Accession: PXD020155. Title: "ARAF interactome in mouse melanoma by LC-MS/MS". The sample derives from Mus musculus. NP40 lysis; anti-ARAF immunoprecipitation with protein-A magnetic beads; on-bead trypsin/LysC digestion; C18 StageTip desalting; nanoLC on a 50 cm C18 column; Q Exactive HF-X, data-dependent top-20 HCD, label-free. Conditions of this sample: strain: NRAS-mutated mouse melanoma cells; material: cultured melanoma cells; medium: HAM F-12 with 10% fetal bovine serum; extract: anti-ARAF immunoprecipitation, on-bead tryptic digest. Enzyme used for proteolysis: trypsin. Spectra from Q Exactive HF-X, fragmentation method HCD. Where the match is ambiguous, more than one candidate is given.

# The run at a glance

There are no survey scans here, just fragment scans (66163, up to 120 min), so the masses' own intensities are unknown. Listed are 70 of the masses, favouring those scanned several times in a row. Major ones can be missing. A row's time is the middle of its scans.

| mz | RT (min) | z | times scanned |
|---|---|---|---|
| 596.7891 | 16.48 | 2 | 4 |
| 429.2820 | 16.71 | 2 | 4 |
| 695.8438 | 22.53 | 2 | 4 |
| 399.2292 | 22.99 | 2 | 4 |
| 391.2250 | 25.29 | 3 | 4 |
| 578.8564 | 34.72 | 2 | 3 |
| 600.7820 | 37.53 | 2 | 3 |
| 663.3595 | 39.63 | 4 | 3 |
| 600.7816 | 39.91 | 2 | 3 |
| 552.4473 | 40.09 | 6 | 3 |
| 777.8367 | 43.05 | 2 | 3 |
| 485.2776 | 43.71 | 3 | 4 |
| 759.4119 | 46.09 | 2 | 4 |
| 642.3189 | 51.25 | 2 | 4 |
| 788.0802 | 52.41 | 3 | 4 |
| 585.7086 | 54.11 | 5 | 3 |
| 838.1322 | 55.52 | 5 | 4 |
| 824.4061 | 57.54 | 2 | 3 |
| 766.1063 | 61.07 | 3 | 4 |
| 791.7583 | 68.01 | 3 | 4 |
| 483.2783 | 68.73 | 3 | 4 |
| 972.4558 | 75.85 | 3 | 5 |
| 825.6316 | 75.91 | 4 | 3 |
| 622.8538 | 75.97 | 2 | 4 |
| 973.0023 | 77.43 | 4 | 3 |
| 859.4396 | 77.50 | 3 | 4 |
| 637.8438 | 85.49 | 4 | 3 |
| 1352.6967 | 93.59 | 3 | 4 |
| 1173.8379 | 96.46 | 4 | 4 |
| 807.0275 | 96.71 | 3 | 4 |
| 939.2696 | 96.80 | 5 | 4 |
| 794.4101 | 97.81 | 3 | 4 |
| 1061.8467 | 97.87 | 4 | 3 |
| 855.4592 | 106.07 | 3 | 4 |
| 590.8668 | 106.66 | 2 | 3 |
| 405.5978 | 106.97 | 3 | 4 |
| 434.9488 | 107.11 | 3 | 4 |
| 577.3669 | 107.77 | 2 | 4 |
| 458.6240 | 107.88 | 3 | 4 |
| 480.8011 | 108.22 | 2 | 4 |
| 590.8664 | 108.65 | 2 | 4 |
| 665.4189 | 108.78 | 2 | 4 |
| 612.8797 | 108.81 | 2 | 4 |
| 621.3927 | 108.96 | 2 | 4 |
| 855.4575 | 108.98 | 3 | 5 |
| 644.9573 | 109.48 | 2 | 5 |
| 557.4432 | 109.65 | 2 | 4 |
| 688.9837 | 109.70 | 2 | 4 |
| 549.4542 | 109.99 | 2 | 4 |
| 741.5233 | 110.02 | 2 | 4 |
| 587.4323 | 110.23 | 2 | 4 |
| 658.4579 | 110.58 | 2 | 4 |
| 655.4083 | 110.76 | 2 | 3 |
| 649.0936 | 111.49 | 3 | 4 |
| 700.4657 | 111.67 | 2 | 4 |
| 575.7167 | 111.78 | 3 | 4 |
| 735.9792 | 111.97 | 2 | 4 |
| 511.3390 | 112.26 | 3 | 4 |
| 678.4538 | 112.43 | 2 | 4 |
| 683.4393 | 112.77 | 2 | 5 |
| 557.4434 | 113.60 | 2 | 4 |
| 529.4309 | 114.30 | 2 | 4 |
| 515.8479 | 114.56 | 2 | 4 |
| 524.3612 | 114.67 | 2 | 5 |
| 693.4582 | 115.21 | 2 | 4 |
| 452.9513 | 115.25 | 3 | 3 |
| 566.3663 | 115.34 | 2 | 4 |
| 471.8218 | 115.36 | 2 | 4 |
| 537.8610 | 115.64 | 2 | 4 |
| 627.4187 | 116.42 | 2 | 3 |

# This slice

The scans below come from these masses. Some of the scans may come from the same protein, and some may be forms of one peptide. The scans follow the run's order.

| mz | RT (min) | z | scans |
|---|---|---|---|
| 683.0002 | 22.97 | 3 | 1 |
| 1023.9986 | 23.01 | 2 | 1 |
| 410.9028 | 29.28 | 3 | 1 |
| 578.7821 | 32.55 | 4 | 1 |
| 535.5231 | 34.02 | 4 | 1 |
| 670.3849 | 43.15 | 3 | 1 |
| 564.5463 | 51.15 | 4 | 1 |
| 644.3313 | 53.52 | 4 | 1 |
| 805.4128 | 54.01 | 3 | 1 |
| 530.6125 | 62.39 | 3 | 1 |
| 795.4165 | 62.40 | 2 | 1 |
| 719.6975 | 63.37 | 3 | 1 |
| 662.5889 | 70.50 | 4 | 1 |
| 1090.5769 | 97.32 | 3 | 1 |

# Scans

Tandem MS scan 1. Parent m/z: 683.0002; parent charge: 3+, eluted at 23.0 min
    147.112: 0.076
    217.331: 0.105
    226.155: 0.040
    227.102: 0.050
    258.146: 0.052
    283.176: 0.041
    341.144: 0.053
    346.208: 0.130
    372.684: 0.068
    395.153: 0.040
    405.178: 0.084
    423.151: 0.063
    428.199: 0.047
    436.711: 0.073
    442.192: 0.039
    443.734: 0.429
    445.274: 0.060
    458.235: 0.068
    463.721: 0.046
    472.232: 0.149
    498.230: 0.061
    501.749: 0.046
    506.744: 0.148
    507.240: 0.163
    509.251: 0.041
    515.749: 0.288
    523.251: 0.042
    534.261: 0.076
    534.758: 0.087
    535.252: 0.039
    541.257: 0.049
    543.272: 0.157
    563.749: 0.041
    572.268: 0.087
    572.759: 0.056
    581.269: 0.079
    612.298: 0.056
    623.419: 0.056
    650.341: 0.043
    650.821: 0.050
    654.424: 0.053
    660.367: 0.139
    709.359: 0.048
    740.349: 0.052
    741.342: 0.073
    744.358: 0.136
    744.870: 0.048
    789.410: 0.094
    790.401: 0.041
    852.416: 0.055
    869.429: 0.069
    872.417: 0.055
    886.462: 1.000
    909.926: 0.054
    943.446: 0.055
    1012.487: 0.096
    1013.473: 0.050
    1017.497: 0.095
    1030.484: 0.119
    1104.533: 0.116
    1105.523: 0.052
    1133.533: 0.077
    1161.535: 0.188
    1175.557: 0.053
Proposed sequence: KERNTDQASMPENTVAQK
Confidence: almost certain, 99%
Peak assignments: 147.112 y1 | 346.208 y3 | 445.274 y4 | 660.367 y6 | 789.410 y7 | 886.462 y8 | 443.734 y8++ | 1017.497 y9 | 509.251 y9++ | 1104.533 y10 | 1175.557 y11 | 258.146 b2 | 744.358 b6 | 372.684 b6++ | 872.417 b7 | 436.711 b7++ | 943.446 b8 | 472.232 b8++ | 1030.484 b9 | 515.749 b9++ | 1161.535 b10 | 581.269 b10++ | 869.429 y8-NH3 | 612.298 b5-NH3 | 428.199 b7-NH3++ | 463.721 b8-NH3++ | 1012.487 b9-H2O | 1013.473 b9-NH3 | 506.744 b9-H2O++ | 507.240 b9-NH3++ | 572.268 b10-H2O++ | 572.759 b10-NH3++ | 1133.533 a10 | 227.102 internal-PE | 341.144 internal-PEN | 442.192 internal-PENT | 541.257 internal-PENTV

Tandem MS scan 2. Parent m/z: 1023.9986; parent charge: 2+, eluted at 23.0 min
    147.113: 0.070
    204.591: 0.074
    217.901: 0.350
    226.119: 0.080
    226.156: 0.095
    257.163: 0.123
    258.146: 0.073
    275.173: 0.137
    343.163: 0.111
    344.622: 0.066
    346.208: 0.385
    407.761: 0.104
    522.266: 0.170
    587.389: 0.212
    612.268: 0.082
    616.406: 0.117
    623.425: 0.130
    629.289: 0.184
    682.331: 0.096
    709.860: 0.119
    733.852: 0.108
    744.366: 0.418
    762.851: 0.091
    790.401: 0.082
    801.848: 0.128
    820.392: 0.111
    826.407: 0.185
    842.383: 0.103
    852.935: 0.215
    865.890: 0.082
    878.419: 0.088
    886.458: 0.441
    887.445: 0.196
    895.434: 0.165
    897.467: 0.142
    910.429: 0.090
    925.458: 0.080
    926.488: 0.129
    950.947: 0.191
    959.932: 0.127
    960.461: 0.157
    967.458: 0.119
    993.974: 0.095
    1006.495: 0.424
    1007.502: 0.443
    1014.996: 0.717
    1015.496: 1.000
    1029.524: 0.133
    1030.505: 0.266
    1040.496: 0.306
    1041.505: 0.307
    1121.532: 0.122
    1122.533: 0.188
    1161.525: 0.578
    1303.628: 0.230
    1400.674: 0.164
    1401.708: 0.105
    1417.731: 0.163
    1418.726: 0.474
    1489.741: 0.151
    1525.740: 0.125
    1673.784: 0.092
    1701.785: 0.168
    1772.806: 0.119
Same neutral mass as scan 1, in a different charge state and at about the same time. Shared peaks include that scan's b2, b6, b9, b10, y1, y3 and y8.
Proposed sequence: KERNTDQASMPENTVAQK
Confidence: almost certain, 99%
Peak assignments: 147.113 y1 | 275.173 y2 | 346.208 y3 | 886.458 y8 | 1303.628 y12 | 895.434 y16++ | 959.932 y17++ | 258.146 b2 | 744.366 b6 | 1030.505 b9 | 1161.525 b10 | 801.848 b14++ | 1701.785 b15 | 1772.806 b16 | 950.947 b17++ | 257.163 y2-H2O | 1400.674 y13-H2O | 925.458 b8-H2O | 842.383 b15-H2O++ | 878.419 b16-NH3++ | 1673.784 a15 | 1014.996 prec-H2O++ | 1015.496 prec-NH3++

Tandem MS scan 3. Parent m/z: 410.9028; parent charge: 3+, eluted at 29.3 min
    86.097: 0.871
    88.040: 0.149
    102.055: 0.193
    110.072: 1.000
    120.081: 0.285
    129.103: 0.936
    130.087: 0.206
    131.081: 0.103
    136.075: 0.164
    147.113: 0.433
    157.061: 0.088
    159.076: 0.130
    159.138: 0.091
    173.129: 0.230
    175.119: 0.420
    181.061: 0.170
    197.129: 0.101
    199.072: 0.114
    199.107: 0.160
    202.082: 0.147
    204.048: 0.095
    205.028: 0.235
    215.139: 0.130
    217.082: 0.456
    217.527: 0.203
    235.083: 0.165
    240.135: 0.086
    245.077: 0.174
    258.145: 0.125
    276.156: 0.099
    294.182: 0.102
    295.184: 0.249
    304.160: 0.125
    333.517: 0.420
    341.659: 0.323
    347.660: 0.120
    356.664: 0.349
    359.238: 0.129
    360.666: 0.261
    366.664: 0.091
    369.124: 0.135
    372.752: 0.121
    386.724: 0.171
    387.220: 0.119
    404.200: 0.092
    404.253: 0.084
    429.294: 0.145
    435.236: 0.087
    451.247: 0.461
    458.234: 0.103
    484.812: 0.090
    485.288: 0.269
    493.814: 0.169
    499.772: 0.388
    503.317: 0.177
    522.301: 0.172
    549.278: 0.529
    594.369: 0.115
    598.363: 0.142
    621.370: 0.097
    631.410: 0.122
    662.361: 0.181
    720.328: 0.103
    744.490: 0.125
Proposed sequence: DEELLKVKEK
Confidence: almost certain, 99%
Peak assignments: 147.113 y1 | 276.156 y2 | 404.253 y3 | 503.317 y4 | 631.410 y5 | 744.490 y6 | 372.752 y6++ | 429.294 y7++ | 493.814 y8++ | 245.077 b2 | 129.103 y1-H2O | 130.087 y1-NH3 | 258.145 y2-H2O | 387.220 y3-NH3 | 484.812 y8-H2O++ | 88.040 a1 | 217.082 a2 | 86.097 Imm-L/I | 102.055 Imm-E

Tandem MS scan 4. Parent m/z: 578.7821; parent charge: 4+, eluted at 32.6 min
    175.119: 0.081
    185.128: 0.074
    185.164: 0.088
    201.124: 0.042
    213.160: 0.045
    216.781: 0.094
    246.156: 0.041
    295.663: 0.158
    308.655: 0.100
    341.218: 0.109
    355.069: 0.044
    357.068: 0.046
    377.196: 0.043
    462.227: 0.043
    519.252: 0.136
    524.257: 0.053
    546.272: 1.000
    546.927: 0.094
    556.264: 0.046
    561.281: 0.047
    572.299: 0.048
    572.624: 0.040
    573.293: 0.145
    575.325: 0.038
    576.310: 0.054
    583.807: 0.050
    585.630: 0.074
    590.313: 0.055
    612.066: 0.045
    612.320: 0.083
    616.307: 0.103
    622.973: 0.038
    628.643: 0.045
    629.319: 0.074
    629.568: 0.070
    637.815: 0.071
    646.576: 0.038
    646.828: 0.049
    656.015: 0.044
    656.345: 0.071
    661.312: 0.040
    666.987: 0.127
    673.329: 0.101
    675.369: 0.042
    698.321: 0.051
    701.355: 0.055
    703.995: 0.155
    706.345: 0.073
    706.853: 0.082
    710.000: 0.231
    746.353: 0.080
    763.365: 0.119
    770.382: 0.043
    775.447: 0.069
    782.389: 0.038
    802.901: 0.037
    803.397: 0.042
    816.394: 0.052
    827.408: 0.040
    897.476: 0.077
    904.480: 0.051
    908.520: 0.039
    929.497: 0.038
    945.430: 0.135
Proposed sequence: ALEDETKNHEAQIQDMRQR
Confidence: almost certain, 99%
Peak assignments: 175.119 y1 | 590.313 y4 | 295.663 y4++ | 573.293 y9++ | 637.815 y10++ | 706.345 y11++ | 763.365 y12++ | 827.408 y13++ | 585.630 y14+++ | 628.643 y15+++ | 666.987 y16+++ | 710.000 y17+++ | 185.128 b2 | 706.853 y11++ isotope

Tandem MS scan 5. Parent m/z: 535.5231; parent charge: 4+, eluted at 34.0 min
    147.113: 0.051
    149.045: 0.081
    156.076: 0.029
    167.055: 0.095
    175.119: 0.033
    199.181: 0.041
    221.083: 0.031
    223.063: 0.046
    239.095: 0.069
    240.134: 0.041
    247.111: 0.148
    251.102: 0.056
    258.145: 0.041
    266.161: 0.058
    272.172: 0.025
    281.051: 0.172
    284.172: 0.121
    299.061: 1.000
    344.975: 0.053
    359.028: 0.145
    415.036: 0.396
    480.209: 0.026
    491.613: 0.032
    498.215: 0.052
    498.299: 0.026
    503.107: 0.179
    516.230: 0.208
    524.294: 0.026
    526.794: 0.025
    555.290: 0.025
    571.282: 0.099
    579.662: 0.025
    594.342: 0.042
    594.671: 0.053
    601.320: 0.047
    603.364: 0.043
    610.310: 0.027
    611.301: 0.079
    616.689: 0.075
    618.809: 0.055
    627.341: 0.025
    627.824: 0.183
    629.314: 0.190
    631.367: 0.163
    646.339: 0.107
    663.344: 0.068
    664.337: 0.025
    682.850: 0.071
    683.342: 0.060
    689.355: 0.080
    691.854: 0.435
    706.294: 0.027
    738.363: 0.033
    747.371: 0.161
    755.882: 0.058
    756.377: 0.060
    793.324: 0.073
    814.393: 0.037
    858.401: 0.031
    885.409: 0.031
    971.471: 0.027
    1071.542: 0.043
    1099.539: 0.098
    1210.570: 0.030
Proposed sequence: KEEELQGALARGDDETLHK
Confidence: almost certain, 99%
Peak assignments: 147.113 y1 | 284.172 y2 | 498.299 y4 | 627.341 y5 | 571.282 y10++ | 627.824 y11++ | 663.344 y12++ | 691.854 y13++ | 755.882 y14++ | 258.145 b2 | 516.230 b4 | 629.314 b5 | 814.393 b7 | 266.161 y2-H2O | 682.850 y13-H2O++ | 683.342 y13-NH3++ | 747.371 y14-NH3++ | 240.134 b2-H2O | 498.215 b4-H2O | 611.301 b5-H2O | 601.320 a5 | 756.377 y14++ isotope

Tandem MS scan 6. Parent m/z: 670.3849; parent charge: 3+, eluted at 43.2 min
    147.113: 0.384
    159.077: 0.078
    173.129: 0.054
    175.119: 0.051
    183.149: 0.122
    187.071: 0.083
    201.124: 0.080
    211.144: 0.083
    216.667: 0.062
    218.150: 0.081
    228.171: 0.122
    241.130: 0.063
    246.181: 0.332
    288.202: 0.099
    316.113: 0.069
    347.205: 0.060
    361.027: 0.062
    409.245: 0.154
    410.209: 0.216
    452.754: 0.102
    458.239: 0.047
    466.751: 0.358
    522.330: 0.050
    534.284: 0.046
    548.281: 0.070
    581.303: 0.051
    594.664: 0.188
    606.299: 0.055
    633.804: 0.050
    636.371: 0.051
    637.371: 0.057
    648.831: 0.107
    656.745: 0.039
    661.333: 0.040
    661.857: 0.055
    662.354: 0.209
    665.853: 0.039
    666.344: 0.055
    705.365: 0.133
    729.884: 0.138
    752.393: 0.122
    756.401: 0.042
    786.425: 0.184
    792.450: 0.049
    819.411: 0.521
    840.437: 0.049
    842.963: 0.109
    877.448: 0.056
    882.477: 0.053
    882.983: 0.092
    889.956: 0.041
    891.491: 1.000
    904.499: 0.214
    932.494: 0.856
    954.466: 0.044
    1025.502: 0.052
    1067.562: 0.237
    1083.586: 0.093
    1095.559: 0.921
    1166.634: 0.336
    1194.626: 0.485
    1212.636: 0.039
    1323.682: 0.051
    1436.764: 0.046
Proposed sequence: VKPLLQVTRQEEELQAK
Confidence: highly likely, 90%
Peak assignments: 147.113 y1 | 218.150 y2 | 665.853 y11++ | 729.884 y12++ | 786.425 y13++ | 842.963 y14++ | 891.491 y15++ | 594.664 y15+++ | 228.171 b2 | 201.124 y2-NH3 | 882.983 y15-NH3++ | 211.144 b2-NH3

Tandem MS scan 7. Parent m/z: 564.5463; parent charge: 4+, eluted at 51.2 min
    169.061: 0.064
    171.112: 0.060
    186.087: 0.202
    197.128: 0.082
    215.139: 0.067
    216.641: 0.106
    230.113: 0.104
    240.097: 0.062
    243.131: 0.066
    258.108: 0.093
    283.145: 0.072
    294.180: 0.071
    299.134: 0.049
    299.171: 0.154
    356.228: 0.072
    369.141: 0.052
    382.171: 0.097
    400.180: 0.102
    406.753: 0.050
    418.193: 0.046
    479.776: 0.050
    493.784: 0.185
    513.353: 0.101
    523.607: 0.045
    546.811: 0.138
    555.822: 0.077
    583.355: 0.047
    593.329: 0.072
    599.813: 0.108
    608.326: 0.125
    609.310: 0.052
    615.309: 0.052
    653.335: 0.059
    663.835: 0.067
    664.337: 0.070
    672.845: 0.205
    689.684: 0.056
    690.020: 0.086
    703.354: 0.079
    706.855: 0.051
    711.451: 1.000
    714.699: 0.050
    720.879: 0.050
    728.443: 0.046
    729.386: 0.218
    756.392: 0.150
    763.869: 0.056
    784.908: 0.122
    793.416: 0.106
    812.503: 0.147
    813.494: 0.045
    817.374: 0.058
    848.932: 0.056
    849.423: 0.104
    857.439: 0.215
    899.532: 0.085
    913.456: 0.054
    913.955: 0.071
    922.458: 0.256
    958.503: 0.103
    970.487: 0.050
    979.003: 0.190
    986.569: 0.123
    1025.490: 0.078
Proposed sequence: IGQLEEQLEQEAKERAAANK
Confidence: highly likely, 90%
Peak assignments: 479.776 y9++ | 608.326 y11++ | 672.845 y12++ | 729.386 y13++ | 793.416 y14++ | 922.458 y16++ | 615.309 y16+++ | 979.003 y17++ | 714.699 y19+++ | 171.112 b2 | 299.171 b3 | 599.813 y11-NH3++ | 663.835 y12-H2O++ | 664.337 y12-NH3++ | 720.879 y13-NH3++ | 784.908 y14-NH3++ | 848.932 y15-H2O++ | 849.423 y15-NH3++ | 913.456 y16-H2O++ | 913.955 y16-NH3++ | 970.487 y17-NH3++

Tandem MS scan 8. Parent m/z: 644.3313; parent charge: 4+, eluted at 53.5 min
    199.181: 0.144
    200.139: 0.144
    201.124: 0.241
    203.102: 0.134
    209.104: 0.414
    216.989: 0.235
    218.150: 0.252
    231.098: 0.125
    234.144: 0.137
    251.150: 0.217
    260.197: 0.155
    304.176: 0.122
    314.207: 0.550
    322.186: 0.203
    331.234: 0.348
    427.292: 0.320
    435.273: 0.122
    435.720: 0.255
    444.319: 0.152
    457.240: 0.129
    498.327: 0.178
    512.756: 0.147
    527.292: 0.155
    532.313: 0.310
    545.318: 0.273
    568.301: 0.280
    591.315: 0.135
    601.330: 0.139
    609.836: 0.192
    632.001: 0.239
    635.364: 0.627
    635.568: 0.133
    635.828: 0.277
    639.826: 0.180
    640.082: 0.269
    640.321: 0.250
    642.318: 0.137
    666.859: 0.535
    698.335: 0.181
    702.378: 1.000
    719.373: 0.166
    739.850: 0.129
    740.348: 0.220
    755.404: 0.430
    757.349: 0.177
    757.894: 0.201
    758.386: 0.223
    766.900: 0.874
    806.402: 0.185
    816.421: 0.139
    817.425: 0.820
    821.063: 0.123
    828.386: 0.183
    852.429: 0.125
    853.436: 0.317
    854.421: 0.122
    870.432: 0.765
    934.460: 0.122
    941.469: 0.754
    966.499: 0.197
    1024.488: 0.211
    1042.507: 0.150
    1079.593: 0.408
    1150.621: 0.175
Proposed sequence: LQRELDDATEANEGLSREVSTLK
Confidence: almost certain, 99%
Peak assignments: 260.197 y2 | 545.318 y10++ | 609.836 y11++ | 666.859 y12++ | 702.378 y13++ | 766.900 y14++ | 817.425 y15++ | 527.292 b4 | 755.404 b6 | 870.432 b7 | 435.720 b7++ | 941.469 b8 | 1042.507 b9 | 828.386 b15++ | 601.330 y11-NH3++ | 757.894 y14-H2O++ | 758.386 y14-NH3++ | 852.429 b7-H2O | 512.756 b9-H2O++ | 639.826 prec-H2O++++ | 640.082 prec-NH3++++ | 201.124 internal-LS | 203.102 internal-TE-CO | 231.098 internal-TE
Apparently also in the isolation window: HALIIYDDLSK/2 at m/z 644.35, with 209.104 b2 | 234.144 y2 | 322.186 b3 | 435.273 b4 | 740.348 y6 | 1079.593 y9

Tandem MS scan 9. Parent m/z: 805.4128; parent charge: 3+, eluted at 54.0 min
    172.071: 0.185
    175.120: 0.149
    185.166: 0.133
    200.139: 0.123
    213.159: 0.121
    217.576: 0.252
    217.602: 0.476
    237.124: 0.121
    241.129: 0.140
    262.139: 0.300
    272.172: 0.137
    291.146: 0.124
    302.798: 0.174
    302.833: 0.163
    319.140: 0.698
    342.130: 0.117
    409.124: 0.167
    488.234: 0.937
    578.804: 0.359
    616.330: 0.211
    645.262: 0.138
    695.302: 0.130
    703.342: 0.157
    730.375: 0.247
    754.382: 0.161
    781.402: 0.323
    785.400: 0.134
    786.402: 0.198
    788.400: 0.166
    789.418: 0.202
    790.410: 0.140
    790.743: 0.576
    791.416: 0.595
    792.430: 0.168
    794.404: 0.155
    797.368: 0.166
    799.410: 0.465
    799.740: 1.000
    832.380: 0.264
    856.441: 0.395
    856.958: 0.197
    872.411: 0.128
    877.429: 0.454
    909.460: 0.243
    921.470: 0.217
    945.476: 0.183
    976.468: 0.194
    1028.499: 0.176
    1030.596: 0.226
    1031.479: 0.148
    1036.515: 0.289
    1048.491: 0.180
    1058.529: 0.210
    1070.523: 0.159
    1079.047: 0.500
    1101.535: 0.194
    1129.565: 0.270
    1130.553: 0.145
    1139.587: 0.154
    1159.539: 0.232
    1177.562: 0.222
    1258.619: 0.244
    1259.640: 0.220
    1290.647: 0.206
Proposed sequence: TRTSQEELLAEMVQGQNRAPR
Confidence: almost certain, 99%
Peak assignments: 175.120 y1 | 272.172 y2 | 578.804 y10++ | 856.441 y15++ | 1028.499 y18++ | 1079.047 y19++ | 703.342 b6 | 832.380 b7 | 945.476 b8 | 1058.529 b9 | 1129.565 b10 | 1258.619 b11 | 1036.515 b18++ | 781.402 y7-NH3 | 909.460 y8-NH3 | 1139.587 y10-NH3 | 976.468 y17-NH3++ | 1070.523 y19-NH3++ | 241.129 b2-NH3 | 799.410 prec-H2O+++ | 799.740 prec-NH3+++

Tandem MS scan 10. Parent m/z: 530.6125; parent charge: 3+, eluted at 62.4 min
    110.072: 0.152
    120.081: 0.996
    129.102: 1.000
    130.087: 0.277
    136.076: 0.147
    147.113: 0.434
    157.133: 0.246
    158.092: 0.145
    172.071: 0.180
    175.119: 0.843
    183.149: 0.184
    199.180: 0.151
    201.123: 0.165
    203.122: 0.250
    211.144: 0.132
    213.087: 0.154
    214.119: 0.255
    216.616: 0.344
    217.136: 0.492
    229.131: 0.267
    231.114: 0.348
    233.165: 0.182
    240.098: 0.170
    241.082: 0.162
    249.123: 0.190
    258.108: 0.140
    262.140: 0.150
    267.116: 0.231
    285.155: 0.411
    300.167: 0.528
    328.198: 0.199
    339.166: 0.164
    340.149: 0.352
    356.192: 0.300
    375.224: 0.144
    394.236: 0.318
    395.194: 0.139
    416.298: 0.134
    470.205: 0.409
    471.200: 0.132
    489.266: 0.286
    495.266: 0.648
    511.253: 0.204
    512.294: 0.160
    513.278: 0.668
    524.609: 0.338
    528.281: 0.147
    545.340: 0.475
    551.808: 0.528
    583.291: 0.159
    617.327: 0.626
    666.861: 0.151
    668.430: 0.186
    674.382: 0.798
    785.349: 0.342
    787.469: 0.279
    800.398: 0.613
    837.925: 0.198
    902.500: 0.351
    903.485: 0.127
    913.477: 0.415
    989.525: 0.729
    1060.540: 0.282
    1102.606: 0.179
Proposed sequence: QEVMISDLEERLK
Confidence: almost certain, 99%
Peak assignments: 147.113 y1 | 416.298 y3 | 545.340 y4 | 674.382 y5 | 787.469 y6 | 394.236 y6++ | 902.500 y7 | 989.525 y8 | 495.266 y8++ | 1102.606 y9 | 551.808 y9++ | 617.327 y10++ | 666.861 y11++ | 258.108 b2 | 129.102 y1-H2O | 130.087 y1-NH3 | 240.098 b2-H2O | 241.082 b2-NH3 | 339.166 b3-H2O | 340.149 b3-NH3 | 470.205 b4-H2O | 583.291 b5-H2O | 785.349 b7-H2O | 524.609 prec-H2O+++ | 201.123 internal-IS | 203.122 internal-VM-CO | 231.114 internal-VM | 528.281 internal-LEER

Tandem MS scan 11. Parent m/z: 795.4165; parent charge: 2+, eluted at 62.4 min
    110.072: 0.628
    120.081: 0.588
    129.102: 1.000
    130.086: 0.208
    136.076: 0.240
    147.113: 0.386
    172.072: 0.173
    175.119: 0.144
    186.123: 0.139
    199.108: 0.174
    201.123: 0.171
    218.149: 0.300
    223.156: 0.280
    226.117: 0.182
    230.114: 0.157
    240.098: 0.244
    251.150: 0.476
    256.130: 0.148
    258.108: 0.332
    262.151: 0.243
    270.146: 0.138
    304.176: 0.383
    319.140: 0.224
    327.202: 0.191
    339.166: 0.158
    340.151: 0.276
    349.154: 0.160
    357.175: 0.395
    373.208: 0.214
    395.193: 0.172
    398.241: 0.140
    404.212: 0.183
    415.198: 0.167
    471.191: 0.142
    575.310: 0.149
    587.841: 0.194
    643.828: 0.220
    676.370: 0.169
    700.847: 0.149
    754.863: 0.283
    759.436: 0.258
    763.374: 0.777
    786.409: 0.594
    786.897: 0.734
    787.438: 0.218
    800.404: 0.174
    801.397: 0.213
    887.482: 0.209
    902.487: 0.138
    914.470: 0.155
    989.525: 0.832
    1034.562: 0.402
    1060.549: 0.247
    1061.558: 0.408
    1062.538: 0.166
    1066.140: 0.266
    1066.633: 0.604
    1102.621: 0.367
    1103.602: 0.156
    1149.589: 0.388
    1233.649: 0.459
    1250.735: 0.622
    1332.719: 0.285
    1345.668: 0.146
The same neutral mass as scan 10, in a different charge state and at about the same time. Shared peaks include that scan's b2, y1, y7 and y8.
Proposed sequence: QEVMISDLEERLK
Confidence: almost certain, 99%
Peak assignments: 147.113 y1 | 902.487 y7 | 989.525 y8 | 1233.649 y10 | 1332.719 y11 | 258.108 b2 | 357.175 b3 | 129.102 y1-H2O | 130.086 y1-NH3 | 240.098 b2-H2O | 339.166 b3-H2O | 340.151 b3-NH3 | 471.191 b4-NH3 | 230.114 a2 | 786.409 prec-H2O++ | 786.897 prec-NH3++

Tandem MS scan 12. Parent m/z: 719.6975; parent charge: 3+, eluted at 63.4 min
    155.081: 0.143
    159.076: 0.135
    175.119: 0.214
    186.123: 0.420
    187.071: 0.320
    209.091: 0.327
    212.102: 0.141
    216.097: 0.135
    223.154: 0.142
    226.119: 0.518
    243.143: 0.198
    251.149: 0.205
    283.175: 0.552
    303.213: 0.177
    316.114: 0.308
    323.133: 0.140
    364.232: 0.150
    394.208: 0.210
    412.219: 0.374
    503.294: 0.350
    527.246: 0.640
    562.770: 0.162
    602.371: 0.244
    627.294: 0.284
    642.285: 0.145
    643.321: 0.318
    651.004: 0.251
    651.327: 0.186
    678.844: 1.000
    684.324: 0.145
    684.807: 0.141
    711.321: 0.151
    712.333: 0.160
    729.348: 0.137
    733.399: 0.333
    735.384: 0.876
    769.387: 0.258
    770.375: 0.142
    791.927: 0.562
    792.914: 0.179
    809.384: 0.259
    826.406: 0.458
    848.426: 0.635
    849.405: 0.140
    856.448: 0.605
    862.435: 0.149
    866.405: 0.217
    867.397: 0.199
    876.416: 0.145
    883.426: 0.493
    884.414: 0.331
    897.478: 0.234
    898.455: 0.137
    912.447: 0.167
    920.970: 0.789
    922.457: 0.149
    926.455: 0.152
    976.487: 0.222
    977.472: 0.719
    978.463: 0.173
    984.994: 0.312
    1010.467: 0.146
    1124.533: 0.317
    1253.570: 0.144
Proposed sequence: TSQEELLAEMVQGQNRAPR
Confidence: highly likely, 90%
Peak assignments: 175.119 y1 | 643.321 y11++ | 678.844 y12++ | 735.384 y13++ | 791.927 y14++ | 856.448 y15++ | 920.970 y16++ | 984.994 y17++ | 976.487 y17-NH3++

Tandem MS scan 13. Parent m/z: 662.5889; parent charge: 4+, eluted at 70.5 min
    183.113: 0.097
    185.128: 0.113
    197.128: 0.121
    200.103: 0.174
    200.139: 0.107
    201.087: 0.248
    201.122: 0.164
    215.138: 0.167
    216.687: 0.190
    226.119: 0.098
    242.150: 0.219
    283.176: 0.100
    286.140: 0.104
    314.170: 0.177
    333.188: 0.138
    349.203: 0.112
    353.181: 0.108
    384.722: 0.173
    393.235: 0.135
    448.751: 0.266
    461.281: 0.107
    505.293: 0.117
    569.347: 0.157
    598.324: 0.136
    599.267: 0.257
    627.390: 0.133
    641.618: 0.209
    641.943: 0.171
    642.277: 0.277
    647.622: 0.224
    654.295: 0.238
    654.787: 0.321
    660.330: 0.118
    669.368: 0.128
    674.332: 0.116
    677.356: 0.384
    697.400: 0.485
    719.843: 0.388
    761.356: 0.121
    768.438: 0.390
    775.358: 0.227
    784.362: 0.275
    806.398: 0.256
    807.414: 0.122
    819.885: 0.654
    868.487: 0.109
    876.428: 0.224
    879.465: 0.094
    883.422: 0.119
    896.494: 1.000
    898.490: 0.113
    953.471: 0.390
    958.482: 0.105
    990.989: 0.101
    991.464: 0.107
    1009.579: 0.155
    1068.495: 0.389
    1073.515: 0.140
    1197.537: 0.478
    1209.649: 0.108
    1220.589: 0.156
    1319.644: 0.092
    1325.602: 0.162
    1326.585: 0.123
Proposed sequence: VARELQAQIAELQEDFESEKASR
Confidence: almost certain, 99%
Peak assignments: 333.188 y3 | 461.281 y4 | 677.356 y6 | 806.398 y7 | 953.471 y8 | 1068.495 y9 | 1197.537 y10 | 599.267 y10++ | 1325.602 y11 | 719.843 y12++ | 784.362 y13++ | 819.885 y14++ | 876.428 y15++ | 697.400 b6 | 349.203 b6++ | 768.438 b7 | 384.722 b7++ | 896.494 b8 | 448.751 b8++ | 1009.579 b9 | 505.293 b9++ | 1209.649 b11 | 660.330 y6-NH3 | 654.295 y11-H2O++ | 654.787 y11-NH3++ | 775.358 y13-H2O++ | 879.465 b8-NH3 | 185.128 internal-IA | 200.103 internal-QA | 200.139 internal-KA | 201.087 internal-AE | 242.150 internal-LQ | 314.170 internal-IAE

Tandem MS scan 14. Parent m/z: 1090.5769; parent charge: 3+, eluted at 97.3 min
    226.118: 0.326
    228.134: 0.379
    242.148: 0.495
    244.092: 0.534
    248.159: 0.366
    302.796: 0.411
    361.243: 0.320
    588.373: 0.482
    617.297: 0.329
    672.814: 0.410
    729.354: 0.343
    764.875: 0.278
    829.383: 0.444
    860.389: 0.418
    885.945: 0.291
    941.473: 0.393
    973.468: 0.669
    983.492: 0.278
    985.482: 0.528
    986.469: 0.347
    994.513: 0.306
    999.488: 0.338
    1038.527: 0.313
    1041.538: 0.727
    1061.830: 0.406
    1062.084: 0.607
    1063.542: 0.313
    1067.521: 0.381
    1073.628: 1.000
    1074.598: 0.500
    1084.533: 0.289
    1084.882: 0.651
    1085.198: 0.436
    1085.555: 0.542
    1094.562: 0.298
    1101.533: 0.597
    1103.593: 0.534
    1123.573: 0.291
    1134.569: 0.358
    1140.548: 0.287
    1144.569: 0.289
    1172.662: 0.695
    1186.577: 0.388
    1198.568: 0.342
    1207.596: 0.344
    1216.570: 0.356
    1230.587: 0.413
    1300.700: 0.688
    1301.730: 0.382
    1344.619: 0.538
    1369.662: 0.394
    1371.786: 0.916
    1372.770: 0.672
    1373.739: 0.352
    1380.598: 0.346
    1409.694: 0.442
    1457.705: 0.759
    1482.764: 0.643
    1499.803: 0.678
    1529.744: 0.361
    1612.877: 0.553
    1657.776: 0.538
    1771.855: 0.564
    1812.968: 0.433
Proposed sequence: KLDGETTDLQDQIAELQAQVDELKVQLTK
Confidence: almost certain, 99%
Peak assignments: 248.159 y2 | 361.243 y3 | 588.373 y5 | 1073.628 y9 | 1172.662 y10 | 1371.786 y12 | 1812.968 y16 | 860.389 b8 | 973.468 b9 | 1101.533 b10 | 1216.570 b11 | 1344.619 b12 | 672.814 b12++ | 1457.705 b13 | 729.354 b13++ | 764.875 b14++ | 1657.776 b15 | 829.383 b15++ | 885.945 b16++ | 985.482 b18++ | 1084.533 b10-NH3 | 1198.568 b11-H2O | 941.473 b17-NH3++ | 1084.882 prec-NH3+++

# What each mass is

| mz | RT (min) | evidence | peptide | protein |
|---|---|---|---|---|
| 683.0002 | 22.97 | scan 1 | KERNTDQASMPENTVAQK | Myh10 |
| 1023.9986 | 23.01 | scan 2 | KERNTDQASMPENTVAQK | Myh10 |
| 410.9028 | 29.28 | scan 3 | DEELLKVKEK | Myh10 |
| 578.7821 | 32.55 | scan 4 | ALEDETKNHEAQIQDMRQR | Myh10 |
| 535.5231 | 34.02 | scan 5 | KEEELQGALARGDDETLHK | Myh10 |
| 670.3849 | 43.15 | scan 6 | VKPLLQVTRQEEELQAK | Myh10 |
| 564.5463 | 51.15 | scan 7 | IGQLEEQLEQEAKERAAANK | Myh10 |
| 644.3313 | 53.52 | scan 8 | LQRELDDATEANEGLSREVSTLK | Myh10 |
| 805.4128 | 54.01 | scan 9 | TRTSQEELLAEMVQGQNRAPR | Zc3h14 |
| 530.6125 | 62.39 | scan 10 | QEVMISDLEERLK | Myh10 |
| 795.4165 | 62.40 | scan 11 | QEVMISDLEERLK | Myh10 |
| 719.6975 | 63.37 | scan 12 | TSQEELLAEMVQGQNRAPR | Zc3h14 |
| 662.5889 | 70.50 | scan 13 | VARELQAQIAELQEDFESEKASR | Myh10 |
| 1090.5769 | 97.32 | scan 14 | KLDGETTDLQDQIAELQAQVDELKVQLTK | Myh10 |

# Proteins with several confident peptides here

- Scans 1, 2, 3, 4, 5, 6, 7, 8, 10, 11, 13 and 14: 10 peptides of Myosin-10 (Myh10, Q61879). These scans cover residues 363-380, 841-867, 1032-1044, 1059-1106, 1112-1134, 1182-1200, 1823-1842 and 1903-1925 of its 1976 residues.
- Scans 9 and 12: 2 peptides of Zinc finger CCCH domain-containing protein 14 (Zc3h14, Q8BJ05). These scans cover residues 387-407 of its 735 residues.